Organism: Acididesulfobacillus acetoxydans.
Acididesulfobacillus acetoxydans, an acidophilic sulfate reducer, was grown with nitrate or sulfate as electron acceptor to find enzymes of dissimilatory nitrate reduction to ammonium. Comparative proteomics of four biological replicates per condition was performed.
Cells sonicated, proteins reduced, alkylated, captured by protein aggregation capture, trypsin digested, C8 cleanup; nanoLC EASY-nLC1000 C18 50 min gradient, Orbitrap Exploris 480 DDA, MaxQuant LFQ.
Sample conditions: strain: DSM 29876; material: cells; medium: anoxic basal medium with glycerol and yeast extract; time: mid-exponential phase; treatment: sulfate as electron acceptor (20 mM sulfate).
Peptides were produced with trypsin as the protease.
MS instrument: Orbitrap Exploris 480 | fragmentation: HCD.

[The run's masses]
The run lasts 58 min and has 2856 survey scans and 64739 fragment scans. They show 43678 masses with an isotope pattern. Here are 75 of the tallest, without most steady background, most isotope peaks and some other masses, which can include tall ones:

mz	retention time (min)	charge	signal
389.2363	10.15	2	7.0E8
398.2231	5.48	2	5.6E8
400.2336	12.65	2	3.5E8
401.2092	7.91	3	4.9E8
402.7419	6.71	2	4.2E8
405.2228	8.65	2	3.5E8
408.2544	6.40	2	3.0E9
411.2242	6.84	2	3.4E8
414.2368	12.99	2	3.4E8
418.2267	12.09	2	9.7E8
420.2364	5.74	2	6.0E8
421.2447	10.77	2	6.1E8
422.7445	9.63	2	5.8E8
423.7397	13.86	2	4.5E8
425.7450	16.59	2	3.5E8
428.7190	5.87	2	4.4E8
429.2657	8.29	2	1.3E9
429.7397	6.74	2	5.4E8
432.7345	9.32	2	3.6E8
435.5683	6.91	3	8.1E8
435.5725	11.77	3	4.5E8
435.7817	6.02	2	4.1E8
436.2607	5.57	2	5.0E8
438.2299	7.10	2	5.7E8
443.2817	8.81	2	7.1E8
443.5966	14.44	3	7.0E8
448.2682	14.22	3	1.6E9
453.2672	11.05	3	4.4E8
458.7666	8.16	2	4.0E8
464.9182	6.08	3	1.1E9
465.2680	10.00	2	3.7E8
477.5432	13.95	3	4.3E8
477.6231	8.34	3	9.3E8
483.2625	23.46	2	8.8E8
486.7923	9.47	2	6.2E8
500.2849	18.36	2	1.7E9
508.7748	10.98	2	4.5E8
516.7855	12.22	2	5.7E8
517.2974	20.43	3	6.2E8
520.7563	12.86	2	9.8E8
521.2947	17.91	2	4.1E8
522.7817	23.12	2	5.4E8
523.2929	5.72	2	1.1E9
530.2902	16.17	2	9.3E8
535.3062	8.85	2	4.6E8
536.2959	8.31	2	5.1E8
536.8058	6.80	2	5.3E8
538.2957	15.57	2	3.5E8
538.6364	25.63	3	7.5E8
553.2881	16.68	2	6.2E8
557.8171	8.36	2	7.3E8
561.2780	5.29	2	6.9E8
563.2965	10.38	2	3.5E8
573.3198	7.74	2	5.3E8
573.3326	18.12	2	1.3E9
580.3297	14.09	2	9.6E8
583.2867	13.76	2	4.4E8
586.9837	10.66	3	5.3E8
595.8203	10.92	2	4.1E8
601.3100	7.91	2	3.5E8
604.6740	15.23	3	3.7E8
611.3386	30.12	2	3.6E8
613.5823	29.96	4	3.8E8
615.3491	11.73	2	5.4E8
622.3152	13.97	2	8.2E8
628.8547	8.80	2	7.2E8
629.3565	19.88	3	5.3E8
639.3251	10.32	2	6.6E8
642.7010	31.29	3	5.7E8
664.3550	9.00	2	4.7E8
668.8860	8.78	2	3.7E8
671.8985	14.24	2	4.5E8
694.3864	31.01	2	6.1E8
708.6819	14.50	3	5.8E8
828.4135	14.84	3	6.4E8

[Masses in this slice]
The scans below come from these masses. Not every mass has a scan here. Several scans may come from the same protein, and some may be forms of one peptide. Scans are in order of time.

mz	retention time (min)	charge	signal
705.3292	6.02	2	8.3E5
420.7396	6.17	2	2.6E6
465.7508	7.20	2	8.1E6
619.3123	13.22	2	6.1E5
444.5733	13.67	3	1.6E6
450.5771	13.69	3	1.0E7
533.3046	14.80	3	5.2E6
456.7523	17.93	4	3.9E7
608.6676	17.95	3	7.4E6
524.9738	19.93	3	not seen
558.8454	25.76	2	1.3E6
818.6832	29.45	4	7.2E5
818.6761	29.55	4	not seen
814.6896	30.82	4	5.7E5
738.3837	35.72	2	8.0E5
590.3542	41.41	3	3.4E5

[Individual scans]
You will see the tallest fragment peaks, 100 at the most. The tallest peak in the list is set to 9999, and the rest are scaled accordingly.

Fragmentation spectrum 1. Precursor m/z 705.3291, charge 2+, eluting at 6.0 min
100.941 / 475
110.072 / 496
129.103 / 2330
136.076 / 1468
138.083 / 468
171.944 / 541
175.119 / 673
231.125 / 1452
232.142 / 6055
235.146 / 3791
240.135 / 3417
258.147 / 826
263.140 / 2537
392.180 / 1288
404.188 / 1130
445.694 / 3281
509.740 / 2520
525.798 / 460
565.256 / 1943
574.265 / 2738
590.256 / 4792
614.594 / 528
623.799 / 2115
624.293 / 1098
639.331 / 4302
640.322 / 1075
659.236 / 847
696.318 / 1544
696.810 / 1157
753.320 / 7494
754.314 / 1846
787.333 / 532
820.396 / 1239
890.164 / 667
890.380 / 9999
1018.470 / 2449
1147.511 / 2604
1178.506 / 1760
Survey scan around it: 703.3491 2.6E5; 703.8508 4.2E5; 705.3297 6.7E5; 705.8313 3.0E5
Fragment matches:
ion	m/z
y_1	175.12
y_2	232.14
y_4	404.19
y_6	590.26
y_7	753.32
y_8	890.38
y_8^2	445.69
y_9	1018.47
y_9^2	509.74
y_10	1147.51
y_10^2	574.27
y_11^2	623.80
b_2	263.14
b_3	392.18
b_6	820.40
b_10	1178.51
y_10-18^2	565.26
b_5-18	639.33
b_5-17	640.32
a_2	235.15
precursor-18^2	696.32
precursor-17^2	696.81
int(EK-18)	240.14
int(EK)	258.15
immonium H	110.07
immonium Y	136.08
Putative peptide: YVEKHYGEGDGR [secure]
From: Conserved protein (DEACI_2399, A0A8S0WYY6)

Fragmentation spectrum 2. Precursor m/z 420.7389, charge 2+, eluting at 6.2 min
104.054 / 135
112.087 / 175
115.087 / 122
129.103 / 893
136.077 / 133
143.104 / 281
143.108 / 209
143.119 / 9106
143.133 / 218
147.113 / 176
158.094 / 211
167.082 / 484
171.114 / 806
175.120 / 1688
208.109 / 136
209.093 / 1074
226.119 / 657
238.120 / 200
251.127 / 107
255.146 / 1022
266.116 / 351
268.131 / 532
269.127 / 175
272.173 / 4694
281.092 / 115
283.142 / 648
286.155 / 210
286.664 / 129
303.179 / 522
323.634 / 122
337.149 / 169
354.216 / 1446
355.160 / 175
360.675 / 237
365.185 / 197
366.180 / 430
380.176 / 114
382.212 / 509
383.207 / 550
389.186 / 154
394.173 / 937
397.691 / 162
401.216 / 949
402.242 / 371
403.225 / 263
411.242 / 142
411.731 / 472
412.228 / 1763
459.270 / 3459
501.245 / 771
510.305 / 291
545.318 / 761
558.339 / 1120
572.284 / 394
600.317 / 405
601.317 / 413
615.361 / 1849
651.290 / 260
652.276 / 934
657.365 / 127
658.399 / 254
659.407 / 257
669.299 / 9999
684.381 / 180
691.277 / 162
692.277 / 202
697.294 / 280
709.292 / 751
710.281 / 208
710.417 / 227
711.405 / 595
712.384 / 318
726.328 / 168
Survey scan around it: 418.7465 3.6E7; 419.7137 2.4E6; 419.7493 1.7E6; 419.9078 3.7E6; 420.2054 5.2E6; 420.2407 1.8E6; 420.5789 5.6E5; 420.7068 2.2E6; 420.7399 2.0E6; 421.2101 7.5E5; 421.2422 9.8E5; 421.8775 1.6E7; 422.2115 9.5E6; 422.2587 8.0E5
Fragment matches:
ion	m/z
y_1	175.12
y_2	303.18
y_4	459.27
y_5	558.34
y_6	615.36
y_7	712.38
b_2	226.12
b_3	283.14
b_4	382.21
y_1-17	158.09
y_2-17	286.16
b_2-18	208.11
b_2-17	209.09
b_3-17	266.12
b_4-17	365.19
a_3	255.15
a_4	354.22
precursor-18^2	411.73
precursor-17^2	412.23
immonium R-17	112.09
Putative peptide: KN(-nh3)GVGVQR [favoured]
From: Conserved protein (DEACI_2399, A0A8S0WYY6), if the peptide is right

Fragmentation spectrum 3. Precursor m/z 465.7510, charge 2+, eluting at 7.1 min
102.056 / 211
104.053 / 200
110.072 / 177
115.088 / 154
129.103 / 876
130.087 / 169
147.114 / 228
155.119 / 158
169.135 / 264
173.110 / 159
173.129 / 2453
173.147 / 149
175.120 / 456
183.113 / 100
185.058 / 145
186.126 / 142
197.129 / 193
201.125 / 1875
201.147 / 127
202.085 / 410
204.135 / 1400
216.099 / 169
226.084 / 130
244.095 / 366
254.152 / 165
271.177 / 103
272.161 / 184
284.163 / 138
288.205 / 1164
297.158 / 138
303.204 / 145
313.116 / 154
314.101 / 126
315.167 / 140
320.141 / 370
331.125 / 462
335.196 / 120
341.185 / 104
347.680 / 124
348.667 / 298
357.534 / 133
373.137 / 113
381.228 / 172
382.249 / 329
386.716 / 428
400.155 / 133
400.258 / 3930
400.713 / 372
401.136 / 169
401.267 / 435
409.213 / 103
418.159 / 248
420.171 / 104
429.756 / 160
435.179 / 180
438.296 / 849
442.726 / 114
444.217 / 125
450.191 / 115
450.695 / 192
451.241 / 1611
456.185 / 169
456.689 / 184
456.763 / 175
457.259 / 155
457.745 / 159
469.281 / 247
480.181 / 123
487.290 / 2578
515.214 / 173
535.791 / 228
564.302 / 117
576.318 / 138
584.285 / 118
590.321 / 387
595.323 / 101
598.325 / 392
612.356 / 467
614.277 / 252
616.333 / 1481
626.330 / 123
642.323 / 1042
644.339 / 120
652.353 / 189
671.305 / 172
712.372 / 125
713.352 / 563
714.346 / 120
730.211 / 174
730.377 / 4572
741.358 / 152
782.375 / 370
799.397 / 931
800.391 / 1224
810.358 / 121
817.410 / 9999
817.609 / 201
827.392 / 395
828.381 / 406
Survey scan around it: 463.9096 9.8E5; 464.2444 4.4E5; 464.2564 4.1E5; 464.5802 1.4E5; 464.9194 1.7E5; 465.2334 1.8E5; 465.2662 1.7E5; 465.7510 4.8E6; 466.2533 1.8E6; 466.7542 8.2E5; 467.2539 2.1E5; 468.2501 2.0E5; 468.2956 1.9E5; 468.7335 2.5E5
Fragment matches:
ion	m/z
y_1	147.11
y_2	204.14
y_3	303.20
y_4	400.26
y_5	487.29
y_6	616.33
y_7	730.38
y_8	817.41
b_2	201.13
b_3	315.17
y_1-18	129.10
y_1-17	130.09
y_2-18	186.13
y_4-18	382.25
y_5-18	469.28
y_6-18	598.33
y_7-18	712.37
y_7-17	713.35
y_8-18	799.40
y_8-17	800.39
b_2-18	183.11
b_3-18	297.16
a_2	173.13
int(PV-28)	169.14
int(PV)	197.13
int(SN)	202.09
int(NE-28)	216.10
int(NE-18)	226.08
int(NE)	244.10
int(PVG)	254.15
int(SPV)	284.16
int(SNE-18)	313.12
int(SNE)	331.13
int(SPVG)	341.19
int(SNES)	418.16
immonium E	102.06
Putative peptide: ISNESPVGK [secure]
From: Transcription elongation factor GreA (greA, A0A8S0XAJ1)

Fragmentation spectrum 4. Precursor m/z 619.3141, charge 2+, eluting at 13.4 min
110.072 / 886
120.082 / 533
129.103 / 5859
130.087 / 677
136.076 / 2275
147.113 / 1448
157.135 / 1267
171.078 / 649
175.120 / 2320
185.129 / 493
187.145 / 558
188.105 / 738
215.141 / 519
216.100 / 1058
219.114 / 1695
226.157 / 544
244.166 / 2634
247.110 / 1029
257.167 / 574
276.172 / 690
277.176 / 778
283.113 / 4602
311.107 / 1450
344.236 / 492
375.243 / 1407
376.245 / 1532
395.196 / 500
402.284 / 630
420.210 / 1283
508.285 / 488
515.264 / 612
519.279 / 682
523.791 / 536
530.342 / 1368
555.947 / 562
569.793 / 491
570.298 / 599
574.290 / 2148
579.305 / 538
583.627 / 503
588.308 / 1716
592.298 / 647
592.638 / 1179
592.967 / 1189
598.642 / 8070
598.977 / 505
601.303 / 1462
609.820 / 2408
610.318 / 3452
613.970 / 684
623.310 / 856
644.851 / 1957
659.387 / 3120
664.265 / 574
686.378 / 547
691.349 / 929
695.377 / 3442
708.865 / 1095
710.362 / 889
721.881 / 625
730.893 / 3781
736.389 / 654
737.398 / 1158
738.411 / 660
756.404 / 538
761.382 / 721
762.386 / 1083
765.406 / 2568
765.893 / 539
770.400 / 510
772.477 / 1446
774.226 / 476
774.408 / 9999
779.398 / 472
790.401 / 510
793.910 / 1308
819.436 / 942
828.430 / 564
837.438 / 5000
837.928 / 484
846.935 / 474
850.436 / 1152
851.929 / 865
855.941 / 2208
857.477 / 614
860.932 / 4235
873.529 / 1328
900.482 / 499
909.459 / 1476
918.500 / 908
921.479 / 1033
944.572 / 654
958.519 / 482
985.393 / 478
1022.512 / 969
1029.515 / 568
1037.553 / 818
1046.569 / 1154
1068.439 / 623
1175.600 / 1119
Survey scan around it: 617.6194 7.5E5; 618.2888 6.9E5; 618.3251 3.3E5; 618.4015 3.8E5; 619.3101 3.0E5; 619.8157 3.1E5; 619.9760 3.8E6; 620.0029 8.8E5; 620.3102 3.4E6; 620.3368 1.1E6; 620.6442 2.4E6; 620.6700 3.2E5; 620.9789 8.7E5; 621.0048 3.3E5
Fragment matches:
ion	m/z
y_1	147.11
y_3	395.20
y_4	508.29
y_5	623.31
y_6	736.39
y_7	850.44
y_8	921.48
y_9	1022.51
b_2	216.10
y_1-18	129.10
y_1-17	130.09
y_8-64	857.48
y_9-64	958.52
a_2	188.11
Putative peptide: NTTANIDIM(ox)TK [probable]
From: Conserved protein (DEACI_2399, A0A8S0WYY6)
Probably co-isolated: M(ox)YSATLEQVKRDSGEK, charge 3, m/z 619.97; its peaks: b_2 311.11, y_4 420.21, y_7 819.44, y_8 918.50, y_9 1046.57, y_10 1175.60

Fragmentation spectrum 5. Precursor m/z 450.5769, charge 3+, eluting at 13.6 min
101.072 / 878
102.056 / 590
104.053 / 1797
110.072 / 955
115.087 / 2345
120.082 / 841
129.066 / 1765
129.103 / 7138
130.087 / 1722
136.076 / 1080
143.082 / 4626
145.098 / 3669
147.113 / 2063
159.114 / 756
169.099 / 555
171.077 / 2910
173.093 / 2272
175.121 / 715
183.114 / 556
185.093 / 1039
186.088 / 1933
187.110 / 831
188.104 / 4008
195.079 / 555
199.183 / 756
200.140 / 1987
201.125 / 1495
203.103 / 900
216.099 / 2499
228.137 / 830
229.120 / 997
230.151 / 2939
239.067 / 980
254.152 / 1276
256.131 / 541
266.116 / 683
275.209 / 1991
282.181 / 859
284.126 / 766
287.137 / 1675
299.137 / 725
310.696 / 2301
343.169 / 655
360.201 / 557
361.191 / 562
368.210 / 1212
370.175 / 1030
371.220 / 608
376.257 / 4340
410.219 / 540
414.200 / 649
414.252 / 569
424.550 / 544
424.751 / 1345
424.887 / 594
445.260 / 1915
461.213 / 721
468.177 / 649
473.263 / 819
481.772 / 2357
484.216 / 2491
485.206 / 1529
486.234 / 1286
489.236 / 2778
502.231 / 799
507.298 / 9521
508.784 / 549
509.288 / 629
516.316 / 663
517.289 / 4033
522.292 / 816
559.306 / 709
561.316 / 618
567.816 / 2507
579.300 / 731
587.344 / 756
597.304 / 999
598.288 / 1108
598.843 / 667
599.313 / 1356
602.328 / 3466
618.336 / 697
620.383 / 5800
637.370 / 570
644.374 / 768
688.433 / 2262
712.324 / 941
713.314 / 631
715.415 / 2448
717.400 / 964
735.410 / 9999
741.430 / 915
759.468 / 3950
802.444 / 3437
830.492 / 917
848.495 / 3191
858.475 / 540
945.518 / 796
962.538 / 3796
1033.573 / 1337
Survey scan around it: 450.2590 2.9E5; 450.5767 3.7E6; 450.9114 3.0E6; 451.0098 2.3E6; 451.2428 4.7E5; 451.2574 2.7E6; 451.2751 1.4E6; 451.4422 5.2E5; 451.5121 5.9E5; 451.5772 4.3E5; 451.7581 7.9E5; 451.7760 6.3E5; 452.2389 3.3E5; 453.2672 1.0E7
Relative to scan 4, this peptide measures about 112.10 Da heavier. Shared peaks include scan 4's b_2 and y_1. Shifted by that mass: that scan's y_3 to 507.30 (y_4 here), y_4 to 620.38 (y_5 here), y_5 to 735.41 (y_6 here), y_6 to 848.50 (y_7 here), y_7 to 962.54 (y_8 here).
Fragment matches:
ion	m/z
y_1	147.11
y_2	275.21
y_3	376.26
y_4	507.30
y_4^2	254.15
y_5	620.38
y_5^2	310.70
y_6	735.41
y_6^2	368.21
y_7	848.50
y_7^2	424.75
y_8	962.54
y_8^2	481.77
y_9	1033.57
y_9^2	517.29
y_10^2	567.82
y_11^2	618.34
b_2	216.10
b_5	502.23
y_1-18	129.10
y_1-17	130.09
y_6-18	717.40
y_7-18	830.49
y_8-17	945.52
y_8-17^2	473.26
y_10-17^2	559.31
b_3-18	299.14
b_4-18	370.18
b_5-18	484.22
b_5-17	485.21
b_6-18	597.30
b_6-17	598.29
b_7-18	712.32
b_7-17	713.31
a_2	188.10
int(TA-28)	145.10
int(TA)	173.09
int(TT-18)	185.09
int(AN)	186.09
int(NI-28)	200.14
int(ID-28)	201.13
int(TT)	203.10
int(NI)	228.14
int(ID)	229.12
int(TK)	230.15
int(TAN)	287.14
int(MTK)	361.19
int(ANID)	414.20
immonium M	104.05
Putative peptide: NTTANIDIMTKK [secure]
From: Conserved protein (DEACI_2399, A0A8S0WYY6)
Probably co-isolated: VSLIEQGR, charge 2, m/z 451.26; its peaks: y_1 175.12, b_2 187.11, y_3 360.20, y_5 602.33, y_6 715.42, y_7 802.44

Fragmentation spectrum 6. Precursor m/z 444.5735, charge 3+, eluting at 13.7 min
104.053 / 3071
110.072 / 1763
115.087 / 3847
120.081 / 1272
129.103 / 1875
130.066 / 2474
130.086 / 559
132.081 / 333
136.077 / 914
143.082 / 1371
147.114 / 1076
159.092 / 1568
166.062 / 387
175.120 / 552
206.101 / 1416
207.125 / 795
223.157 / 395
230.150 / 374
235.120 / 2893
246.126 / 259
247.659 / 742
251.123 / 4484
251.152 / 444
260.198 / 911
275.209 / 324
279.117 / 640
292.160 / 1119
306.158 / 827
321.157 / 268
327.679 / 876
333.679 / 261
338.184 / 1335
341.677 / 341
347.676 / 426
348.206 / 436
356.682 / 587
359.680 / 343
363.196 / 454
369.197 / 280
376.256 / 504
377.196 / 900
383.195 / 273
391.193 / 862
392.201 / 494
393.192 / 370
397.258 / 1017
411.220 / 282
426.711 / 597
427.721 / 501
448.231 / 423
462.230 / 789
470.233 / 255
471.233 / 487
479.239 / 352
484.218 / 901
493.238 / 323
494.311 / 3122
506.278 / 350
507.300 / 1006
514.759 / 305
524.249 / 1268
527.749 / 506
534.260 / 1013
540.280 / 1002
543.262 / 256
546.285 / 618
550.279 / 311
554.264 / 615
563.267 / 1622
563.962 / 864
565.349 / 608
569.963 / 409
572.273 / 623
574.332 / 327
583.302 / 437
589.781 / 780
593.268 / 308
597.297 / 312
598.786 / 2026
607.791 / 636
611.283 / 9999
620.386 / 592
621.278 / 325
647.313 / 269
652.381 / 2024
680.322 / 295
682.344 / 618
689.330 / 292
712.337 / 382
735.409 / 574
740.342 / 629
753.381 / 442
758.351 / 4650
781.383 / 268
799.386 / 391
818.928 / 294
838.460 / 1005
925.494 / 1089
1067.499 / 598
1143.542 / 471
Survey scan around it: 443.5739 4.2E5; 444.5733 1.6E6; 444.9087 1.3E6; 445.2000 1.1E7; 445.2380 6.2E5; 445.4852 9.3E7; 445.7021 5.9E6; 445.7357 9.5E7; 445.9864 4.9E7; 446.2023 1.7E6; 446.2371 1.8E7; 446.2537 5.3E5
Fragment matches:
ion	m/z
y_1	147.11
y_2	275.21
y_3	376.26
y_4	507.30
y_5	620.39
y_6	735.41
b_5	484.22
b_6	597.30
b_7	712.34
y_1-18	129.10
y_1-17	130.09
immonium M	104.05
Putative peptide: NT(-h2o)TANIDIMTKK [outside chance]; alternatively NTT(-h2o)ANIDIMTKK [outside chance]
From: Conserved protein (DEACI_2399, A0A8S0WYY6), if the peptide is right

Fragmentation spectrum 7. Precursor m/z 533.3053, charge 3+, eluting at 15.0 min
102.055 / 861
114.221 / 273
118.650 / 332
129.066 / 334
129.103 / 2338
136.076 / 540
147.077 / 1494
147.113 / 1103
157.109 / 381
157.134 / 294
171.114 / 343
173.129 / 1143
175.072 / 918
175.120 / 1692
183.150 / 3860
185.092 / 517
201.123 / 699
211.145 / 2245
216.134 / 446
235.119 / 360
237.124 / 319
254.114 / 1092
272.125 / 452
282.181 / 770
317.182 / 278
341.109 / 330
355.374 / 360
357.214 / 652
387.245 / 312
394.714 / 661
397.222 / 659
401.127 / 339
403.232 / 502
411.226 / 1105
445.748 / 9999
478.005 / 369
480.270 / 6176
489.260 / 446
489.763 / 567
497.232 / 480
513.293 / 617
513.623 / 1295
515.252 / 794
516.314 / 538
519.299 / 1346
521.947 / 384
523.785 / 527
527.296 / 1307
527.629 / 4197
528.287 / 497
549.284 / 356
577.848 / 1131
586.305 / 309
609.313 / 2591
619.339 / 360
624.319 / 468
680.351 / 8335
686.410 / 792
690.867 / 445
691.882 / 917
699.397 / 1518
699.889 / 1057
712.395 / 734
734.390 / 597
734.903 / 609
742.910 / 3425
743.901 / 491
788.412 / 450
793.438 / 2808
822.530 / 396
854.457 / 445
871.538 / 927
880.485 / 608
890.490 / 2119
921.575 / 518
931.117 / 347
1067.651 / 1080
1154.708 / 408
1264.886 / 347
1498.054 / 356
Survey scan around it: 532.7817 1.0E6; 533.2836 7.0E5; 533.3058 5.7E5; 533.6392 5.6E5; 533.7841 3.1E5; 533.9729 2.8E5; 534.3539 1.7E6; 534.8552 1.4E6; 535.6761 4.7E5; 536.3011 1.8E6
Compared with scan 3, the neutral mass is about 667.41 Da heavier. The peaks in common include that scan's b_2 and y_1. Moved by the same mass: that scan's y_2 to 871.54 (y_9 here), y_4 to 1067.65 (y_11 here), y_5 to 1154.71 (y_12 here).
Fragment matches:
ion	m/z
y_1	147.11
y_4	403.23
y_5	516.31
y_7	686.41
y_9	871.54
y_11	1067.65
y_12	1154.71
y_12^2	577.85
y_14^2	699.40
y_15^2	742.91
b_2	201.12
b_14^2	690.87
y_1-18	129.10
y_15-17^2	734.39
a_2	173.13
precursor-18^3	527.30
precursor-17^3	527.63
immonium E	102.06
Putative peptide: ISNESPVGKAVLGQAK [secure]
From: Transcription elongation factor GreA (greA, A0A8S0XAJ1)

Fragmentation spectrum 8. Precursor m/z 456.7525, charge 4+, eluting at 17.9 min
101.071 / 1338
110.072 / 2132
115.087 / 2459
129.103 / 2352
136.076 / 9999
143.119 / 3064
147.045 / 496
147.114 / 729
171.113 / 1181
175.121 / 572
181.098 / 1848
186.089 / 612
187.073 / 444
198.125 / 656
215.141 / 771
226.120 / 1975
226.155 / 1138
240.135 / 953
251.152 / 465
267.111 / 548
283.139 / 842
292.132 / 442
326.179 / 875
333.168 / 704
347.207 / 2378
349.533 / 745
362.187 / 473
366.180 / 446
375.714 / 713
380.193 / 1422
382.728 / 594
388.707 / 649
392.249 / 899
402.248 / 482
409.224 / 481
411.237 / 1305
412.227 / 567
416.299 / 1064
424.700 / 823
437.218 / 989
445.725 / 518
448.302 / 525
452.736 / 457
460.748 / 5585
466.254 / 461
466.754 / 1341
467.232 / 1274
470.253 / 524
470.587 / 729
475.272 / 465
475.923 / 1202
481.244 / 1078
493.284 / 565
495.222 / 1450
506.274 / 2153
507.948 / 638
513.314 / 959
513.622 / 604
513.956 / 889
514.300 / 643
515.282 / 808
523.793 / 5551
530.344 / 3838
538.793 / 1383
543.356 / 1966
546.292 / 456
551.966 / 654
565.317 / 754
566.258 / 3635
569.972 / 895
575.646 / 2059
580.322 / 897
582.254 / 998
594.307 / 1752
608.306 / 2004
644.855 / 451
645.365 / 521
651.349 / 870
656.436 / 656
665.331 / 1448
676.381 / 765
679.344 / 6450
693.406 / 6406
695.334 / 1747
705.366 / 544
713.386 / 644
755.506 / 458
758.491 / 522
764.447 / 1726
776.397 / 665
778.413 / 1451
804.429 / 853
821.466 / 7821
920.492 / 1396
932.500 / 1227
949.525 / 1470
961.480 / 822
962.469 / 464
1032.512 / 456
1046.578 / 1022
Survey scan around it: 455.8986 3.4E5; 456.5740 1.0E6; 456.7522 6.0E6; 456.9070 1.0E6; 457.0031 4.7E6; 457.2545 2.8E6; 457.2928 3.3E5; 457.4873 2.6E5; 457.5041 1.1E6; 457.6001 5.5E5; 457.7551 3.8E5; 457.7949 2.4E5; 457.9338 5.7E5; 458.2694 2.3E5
Fragment matches:
ion	m/z
y_1	147.11
y_3	416.30
y_4	530.34
y_5	693.41
y_5^2	347.21
y_6	764.45
y_6^2	382.73
y_7	821.47
y_7^2	411.24
y_8	949.53
y_8^2	475.27
y_9	1046.58
y_9^2	523.79
y_9^3	349.53
y_11^2	644.86
y_12^2	713.39
y_12^3	475.92
y_13^3	513.62
y_14^3	551.97
y_15^3	575.65
b_2	171.11
b_6	665.33
b_6^2	333.17
b_7	778.41
y_1-18	129.10
y_4-17	513.31
y_5-17	676.38
y_8-17	932.50
y_8-17^2	466.75
y_9-17^2	515.28
a_2	143.12
int(QG)	186.09
int(AD)	187.07
int(PQ-28)	198.13
int(PQ)	226.12
int(LH)	251.15
int(HE)	267.11
int(PQG)	283.14
int(GAY)	292.13
int(LHE-18)	362.19
int(DLH)	366.18
int(LHE)	380.19
int(ADLH)	437.22
int(DLHE)	495.22
immonium Q	101.07
immonium H	110.07
immonium Y	136.08
y_13^3 iso1	513.96
Putative peptide: VADLHEIPQGAYNIRK [secure]
From: Conserved protein (DEACI_2399, A0A8S0WYY6)

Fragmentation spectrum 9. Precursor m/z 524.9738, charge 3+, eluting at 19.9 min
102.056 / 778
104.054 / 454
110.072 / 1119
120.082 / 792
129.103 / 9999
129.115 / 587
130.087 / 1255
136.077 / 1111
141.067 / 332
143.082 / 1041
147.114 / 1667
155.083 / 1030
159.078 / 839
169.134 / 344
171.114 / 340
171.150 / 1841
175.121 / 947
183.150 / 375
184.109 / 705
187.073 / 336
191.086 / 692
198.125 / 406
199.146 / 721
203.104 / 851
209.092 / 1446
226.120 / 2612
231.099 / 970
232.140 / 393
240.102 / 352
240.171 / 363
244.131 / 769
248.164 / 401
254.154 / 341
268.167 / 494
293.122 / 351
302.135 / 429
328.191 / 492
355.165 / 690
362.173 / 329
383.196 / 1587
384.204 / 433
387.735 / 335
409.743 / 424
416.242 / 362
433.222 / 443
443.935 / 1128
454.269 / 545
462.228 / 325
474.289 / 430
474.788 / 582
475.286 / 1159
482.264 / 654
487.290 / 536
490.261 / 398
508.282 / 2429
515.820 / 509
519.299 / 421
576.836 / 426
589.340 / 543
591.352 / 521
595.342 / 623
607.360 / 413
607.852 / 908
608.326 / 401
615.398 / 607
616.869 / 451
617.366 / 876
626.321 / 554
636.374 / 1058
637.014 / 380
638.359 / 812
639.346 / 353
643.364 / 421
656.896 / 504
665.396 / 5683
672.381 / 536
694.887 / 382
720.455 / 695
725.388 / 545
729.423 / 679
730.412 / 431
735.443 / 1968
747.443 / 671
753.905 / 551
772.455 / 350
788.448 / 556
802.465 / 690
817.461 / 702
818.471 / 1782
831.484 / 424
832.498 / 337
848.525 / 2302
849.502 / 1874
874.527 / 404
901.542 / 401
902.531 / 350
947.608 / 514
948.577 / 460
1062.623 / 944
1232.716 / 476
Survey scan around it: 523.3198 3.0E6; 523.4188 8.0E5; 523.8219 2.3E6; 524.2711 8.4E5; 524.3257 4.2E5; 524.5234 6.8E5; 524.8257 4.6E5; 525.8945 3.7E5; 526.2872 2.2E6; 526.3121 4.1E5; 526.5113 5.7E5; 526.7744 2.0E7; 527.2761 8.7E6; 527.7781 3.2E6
Fragment matches:
ion	m/z
y_1	147.11
y_2	248.16
y_4	508.28
y_5	636.37
y_6	735.44
y_7	848.53
y_8	947.61
y_9	1062.62
y_11	1232.72
y_11^2	616.87
y_12^2	665.40
y_12^3	443.94
b_2	244.13
b_6	626.32
b_7	725.39
y_1-18	129.10
y_1-17	130.09
y_4-18	490.26
b_2-18	226.12
precursor-17^3	519.30
int(PGI)	268.17
int(IDV)	328.19
int(PYT)	362.17
int(PGID)	383.20
int(PGIDV)	482.26
immonium Y	136.08
Putative peptide: DKPGIDVIVKPYTK [secure]
From: Conserved protein (DEACI_2399, A0A8S0WYY6)

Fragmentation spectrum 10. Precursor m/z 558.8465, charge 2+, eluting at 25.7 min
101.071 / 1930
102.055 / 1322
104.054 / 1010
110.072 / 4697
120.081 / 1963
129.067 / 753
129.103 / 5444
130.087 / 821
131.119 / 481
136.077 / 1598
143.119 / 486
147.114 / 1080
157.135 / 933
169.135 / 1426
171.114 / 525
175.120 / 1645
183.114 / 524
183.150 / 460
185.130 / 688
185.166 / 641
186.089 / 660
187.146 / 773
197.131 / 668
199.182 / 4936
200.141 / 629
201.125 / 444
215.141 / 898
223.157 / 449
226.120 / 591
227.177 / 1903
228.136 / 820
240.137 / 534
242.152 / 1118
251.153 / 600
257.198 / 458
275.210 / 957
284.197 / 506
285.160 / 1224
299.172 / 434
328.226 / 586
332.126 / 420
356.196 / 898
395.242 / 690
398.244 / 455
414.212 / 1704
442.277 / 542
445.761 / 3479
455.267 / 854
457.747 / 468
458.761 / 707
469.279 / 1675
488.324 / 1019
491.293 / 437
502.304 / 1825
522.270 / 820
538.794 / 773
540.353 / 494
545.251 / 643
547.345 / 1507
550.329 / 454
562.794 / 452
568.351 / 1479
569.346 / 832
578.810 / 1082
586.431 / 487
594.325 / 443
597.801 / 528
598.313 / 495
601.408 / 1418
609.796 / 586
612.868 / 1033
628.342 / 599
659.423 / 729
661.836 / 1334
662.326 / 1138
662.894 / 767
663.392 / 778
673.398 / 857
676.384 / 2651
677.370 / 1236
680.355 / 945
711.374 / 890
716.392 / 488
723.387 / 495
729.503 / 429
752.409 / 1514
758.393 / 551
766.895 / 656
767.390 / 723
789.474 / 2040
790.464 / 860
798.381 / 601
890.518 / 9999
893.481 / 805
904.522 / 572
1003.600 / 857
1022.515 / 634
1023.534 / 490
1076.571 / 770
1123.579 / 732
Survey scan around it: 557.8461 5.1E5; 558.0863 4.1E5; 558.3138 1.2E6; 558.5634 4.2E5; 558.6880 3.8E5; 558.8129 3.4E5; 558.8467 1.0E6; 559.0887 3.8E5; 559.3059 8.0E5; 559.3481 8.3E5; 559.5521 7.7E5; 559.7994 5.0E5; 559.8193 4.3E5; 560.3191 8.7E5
Fragment matches:
ion	m/z
y_1	175.12
y_4	547.35
y_5	676.38
y_6	789.47
y_6^2	395.24
y_7	890.52
y_7^2	445.76
y_8	1003.60
y_8^2	502.30
b_2	227.18
b_3	328.23
a_2	199.18
precursor-17^2	550.33
immonium E	102.06
immonium M	104.05
Putative peptide: IITLEKMLR [secure]
From: Transcription elongation factor GreA (greA, A0A8S0XAJ1)
Probably co-isolated: LAGGVAVIQVGAATETEMKEKK, charge 4, m/z 558.31; its peaks: y_1 147.11, b_2 185.13, b_3 242.15, y_2 275.21, b_4 299.17, b_5 398.24, b_6 469.28, b_7 568.35, y_5 663.39, y_7 893.48, y_9 1123.58

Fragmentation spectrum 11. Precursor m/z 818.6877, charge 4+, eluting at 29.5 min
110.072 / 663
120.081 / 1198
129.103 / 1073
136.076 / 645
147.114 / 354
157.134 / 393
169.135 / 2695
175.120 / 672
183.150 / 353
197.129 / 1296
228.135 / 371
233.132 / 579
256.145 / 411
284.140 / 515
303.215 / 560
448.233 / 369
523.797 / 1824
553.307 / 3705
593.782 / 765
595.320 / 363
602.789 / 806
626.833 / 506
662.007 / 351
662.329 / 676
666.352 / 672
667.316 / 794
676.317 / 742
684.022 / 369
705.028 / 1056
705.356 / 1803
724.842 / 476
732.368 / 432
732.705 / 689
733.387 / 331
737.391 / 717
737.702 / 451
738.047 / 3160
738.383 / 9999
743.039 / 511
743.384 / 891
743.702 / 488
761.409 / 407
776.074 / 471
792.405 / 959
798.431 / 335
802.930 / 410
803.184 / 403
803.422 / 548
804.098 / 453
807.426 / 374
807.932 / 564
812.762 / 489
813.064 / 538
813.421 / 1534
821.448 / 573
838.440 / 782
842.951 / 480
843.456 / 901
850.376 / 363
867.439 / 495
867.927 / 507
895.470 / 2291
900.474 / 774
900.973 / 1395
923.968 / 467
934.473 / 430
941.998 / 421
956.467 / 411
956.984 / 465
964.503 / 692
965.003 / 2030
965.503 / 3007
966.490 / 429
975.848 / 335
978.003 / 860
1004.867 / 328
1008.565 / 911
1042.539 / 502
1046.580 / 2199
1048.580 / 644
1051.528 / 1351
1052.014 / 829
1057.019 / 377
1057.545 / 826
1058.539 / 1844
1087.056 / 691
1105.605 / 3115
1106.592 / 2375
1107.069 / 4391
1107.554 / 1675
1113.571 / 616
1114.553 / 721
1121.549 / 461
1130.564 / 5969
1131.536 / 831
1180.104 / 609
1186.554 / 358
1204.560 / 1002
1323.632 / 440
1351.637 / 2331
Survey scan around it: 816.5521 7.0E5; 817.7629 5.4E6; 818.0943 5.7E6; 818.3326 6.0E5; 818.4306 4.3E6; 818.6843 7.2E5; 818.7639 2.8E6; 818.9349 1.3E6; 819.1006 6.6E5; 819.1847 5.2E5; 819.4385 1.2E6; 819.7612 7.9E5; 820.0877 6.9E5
Fragment matches:
ion	m/z
y_1	147.11
y_2	303.22
y_9	1046.58
y_9^2	523.80
b_15^2	867.44
b_16^2	923.97
b_17^3	662.01
b_18^2	1057.02
b_18^3	705.03
b_19^2	1113.57
b_27^3	1042.54
y_1-18	129.10
y_13-17^2	761.41
immonium H	110.07
immonium Y	136.08
b_18^3 iso1	705.36
Putative peptide: MLSSLDKQM(ox)LERVADLHEIPQGAYNIRK [uncertain]; alternatively M(ox)LSSLDKQMLERVADLHEIPQGAYNIRK [uncertain]
From: Conserved protein (DEACI_2399, A0A8S0WYY6)

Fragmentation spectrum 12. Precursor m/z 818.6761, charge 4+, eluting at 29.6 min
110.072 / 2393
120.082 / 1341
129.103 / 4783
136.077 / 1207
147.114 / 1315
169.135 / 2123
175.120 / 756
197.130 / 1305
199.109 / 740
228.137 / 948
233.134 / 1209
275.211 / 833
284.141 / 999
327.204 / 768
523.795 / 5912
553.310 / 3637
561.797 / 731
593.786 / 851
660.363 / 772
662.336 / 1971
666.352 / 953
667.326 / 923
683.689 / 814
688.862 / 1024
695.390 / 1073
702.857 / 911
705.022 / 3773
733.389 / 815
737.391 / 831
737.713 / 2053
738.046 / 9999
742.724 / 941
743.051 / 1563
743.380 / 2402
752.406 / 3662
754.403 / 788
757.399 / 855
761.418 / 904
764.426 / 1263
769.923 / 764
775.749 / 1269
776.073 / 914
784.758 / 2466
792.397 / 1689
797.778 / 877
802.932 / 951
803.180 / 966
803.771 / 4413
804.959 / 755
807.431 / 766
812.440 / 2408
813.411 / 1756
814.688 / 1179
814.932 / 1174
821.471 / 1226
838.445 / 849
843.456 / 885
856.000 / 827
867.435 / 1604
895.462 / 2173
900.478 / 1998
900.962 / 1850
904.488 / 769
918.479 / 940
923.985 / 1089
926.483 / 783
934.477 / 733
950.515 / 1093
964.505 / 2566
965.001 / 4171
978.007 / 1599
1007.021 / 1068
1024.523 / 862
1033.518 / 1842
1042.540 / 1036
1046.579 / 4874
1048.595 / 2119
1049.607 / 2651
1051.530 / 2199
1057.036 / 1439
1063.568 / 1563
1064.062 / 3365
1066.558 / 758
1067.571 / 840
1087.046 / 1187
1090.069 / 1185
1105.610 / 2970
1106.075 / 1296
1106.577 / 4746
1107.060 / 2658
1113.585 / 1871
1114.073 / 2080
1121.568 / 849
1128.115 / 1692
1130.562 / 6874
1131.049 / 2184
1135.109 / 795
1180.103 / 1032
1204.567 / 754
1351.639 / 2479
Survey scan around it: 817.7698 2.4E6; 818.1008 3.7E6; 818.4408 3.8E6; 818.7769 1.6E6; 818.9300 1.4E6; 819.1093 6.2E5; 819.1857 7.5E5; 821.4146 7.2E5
Fragment matches:
ion	m/z
y_1	147.11
y_7	821.47
y_9	1046.58
y_9^2	523.80
y_13^2	769.92
b_15^2	867.44
b_16^2	923.99
b_18^2	1057.04
b_18^3	705.02
b_19^2	1113.59
b_19^3	742.72
b_27^3	1042.54
y_1-18	129.10
y_13-17^2	761.42
b_7-18	757.40
immonium H	110.07
immonium Y	136.08
Putative peptide: MLSSLDKQM(ox)LERVADLHEIPQGAYNIRK [uncertain]; alternatively M(ox)LSSLDKQMLERVADLHEIPQGAYNIRK [outside chance]
From: Conserved protein (DEACI_2399, A0A8S0WYY6), if the peptide is right

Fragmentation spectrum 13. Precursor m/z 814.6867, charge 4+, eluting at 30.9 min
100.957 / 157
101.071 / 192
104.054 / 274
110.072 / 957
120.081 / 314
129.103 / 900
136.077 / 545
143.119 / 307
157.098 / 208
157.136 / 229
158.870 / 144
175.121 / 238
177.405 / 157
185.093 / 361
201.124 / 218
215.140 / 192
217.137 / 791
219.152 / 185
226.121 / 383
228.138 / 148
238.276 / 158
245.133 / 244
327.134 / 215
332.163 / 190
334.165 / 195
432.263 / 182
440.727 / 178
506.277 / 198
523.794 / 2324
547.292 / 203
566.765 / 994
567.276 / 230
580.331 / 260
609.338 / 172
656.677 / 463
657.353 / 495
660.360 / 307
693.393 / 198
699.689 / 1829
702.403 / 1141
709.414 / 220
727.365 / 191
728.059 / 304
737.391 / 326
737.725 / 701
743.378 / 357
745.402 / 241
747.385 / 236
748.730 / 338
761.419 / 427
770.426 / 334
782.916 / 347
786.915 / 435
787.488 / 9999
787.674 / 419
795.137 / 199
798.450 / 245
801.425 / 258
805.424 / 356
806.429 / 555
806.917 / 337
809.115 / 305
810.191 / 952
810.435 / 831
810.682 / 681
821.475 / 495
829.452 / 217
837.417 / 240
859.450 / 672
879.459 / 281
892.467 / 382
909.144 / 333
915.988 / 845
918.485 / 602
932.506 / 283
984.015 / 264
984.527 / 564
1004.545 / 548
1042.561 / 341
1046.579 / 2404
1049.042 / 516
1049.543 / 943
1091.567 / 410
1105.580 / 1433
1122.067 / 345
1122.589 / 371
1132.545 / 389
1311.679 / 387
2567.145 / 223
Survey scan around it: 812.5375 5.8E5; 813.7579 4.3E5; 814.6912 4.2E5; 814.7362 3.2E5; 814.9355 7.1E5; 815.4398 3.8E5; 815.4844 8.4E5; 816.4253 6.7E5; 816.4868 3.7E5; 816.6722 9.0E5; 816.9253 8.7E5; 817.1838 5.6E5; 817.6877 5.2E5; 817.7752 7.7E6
Compared with scan 8, this peptide measures about 1431.74 Da heavier. The peaks in common include scan 8's y_5, y_7, y_9 and y_9^2. Shifted by that mass, divided by the ion's charge: that scan's b_6^2 to 1049.04 (b_18^2 here).
Fragment matches:
ion	m/z
y_5	693.39
y_7	821.48
y_9	1046.58
y_9^2	523.79
y_10^2	580.33
y_26^3	1004.55
b_2	245.13
b_3	332.16
b_15^2	859.45
b_16^2	915.99
b_17^2	984.53
b_17^3	656.68
b_18^2	1049.04
b_18^3	699.69
b_19^2	1105.58
b_19^3	737.39
y_1-18	129.10
y_8-17	932.51
y_13-17^2	761.42
a_2	217.14
precursor-18^4	810.19
precursor-17^4	810.44
immonium Q	101.07
immonium M	104.05
immonium H	110.07
immonium Y	136.08
b_19^3 iso1	737.73
precursor-17^4 iso1	810.68
b_18^2 iso1	1049.54
Putative peptide: MLSSLDKQMLERVADLHEIPQGAYNIRK [probable]
From: Conserved protein (DEACI_2399, A0A8S0WYY6)

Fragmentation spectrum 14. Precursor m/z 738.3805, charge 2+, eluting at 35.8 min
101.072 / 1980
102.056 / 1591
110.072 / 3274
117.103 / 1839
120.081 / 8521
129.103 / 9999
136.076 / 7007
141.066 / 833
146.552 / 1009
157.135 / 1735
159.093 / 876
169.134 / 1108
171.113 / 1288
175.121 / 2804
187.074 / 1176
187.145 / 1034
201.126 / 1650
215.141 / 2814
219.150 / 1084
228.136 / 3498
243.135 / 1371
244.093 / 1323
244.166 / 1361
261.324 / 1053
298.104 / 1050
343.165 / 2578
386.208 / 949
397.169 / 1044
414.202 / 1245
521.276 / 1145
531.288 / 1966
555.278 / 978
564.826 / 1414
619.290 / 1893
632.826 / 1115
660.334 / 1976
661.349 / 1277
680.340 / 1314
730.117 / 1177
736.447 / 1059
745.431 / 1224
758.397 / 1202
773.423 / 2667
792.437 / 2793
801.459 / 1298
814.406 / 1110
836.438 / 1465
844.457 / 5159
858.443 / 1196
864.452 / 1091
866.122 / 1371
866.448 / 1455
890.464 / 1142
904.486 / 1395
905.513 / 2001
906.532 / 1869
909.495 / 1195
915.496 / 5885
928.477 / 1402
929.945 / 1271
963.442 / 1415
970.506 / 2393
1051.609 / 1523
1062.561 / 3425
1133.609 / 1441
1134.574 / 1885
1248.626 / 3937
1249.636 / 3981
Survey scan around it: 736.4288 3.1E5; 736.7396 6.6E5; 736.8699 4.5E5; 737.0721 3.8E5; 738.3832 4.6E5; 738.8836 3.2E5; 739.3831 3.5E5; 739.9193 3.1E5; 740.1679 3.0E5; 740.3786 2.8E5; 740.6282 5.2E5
Fragment matches:
ion	m/z
y_1	175.12
y_5	531.29
y_6	660.33
y_7	773.42
y_8	844.46
y_9	915.50
y_10	1062.56
y_11	1133.61
y_12	1248.63
b_2	228.14
b_3	343.17
b_4	414.20
y_13-17^2	680.34
b_4-17	397.17
a_4	386.21
immonium Q	101.07
immonium E	102.06
immonium F	120.08
y_12 iso1	1249.64
Putative peptide: VQDAFAALEGELGR [secure]
From: DNA-directed RNA polymerase (DEACI_0248, A0A8S0XCY8)

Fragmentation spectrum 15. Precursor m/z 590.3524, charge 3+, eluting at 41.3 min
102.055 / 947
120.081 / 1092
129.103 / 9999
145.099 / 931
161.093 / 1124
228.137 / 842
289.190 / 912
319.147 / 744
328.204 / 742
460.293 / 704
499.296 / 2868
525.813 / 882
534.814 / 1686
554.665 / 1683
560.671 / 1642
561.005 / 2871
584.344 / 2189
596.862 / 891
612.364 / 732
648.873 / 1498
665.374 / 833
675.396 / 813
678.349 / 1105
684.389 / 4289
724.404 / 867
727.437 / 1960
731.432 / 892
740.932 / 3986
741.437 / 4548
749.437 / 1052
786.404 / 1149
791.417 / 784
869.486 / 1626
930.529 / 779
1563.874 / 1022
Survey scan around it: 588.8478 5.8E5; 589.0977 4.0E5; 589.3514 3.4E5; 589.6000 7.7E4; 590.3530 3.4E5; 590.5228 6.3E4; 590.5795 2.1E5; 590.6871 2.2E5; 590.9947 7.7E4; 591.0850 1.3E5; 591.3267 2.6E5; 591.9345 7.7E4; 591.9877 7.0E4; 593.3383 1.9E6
Fragment matches: nothing assigned
Putative peptide: no peptide assigned

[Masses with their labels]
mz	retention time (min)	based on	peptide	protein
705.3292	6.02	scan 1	YVEKHYGEGDGR	Conserved protein (A0A8S0WYY6)
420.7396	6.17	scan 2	KN(-nh3)GVGVQR (uncertain)	Conserved protein (A0A8S0WYY6), if the peptide is right
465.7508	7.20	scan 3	ISNESPVGK	greA
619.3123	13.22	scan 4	NTTANIDIM(ox)TK	Conserved protein (A0A8S0WYY6)
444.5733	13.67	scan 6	NT(-h2o)TANIDIMTKK (only a guess)	Conserved protein (A0A8S0WYY6), if the peptide is right
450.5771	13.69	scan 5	NTTANIDIMTKK	Conserved protein (A0A8S0WYY6)
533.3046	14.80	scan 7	ISNESPVGKAVLGQAK	greA
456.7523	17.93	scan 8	VADLHEIPQGAYNIRK	Conserved protein (A0A8S0WYY6)
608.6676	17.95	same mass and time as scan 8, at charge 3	VADLHEIPQGAYNIRK	Conserved protein (A0A8S0WYY6)
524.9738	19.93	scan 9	DKPGIDVIVKPYTK	Conserved protein (A0A8S0WYY6)
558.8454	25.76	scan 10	IITLEKMLR	greA
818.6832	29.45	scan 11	MLSSLDKQM(ox)LERVADLHEIPQGAYNIRK (site uncertain)	Conserved protein (A0A8S0WYY6)
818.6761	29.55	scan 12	MLSSLDKQM(ox)LERVADLHEIPQGAYNIRK (only a guess)	Conserved protein (A0A8S0WYY6), if the peptide is right
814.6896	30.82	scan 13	MLSSLDKQMLERVADLHEIPQGAYNIRK	Conserved protein (A0A8S0WYY6)
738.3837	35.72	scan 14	VQDAFAALEGELGR	DNA-directed RNA polymerase (A0A8S0XCY8)
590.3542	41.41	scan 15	unknown	-

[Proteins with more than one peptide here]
- Scans 1, 4, 5, 8, 9, 11 and 13: 6 peptides of Conserved protein (DEACI_2399, A0A8S0WYY6). These scans cover residues 1-28, 36-61 and 126-137 of its 306 residues. Scans 2, 6 and 12 may belong here too.
- Scans 3, 7 and 10: 3 peptides of Transcription elongation factor GreA (greA, A0A8S0XAJ1). These scans cover residues 64-72 and 120-135 of its 156 residues.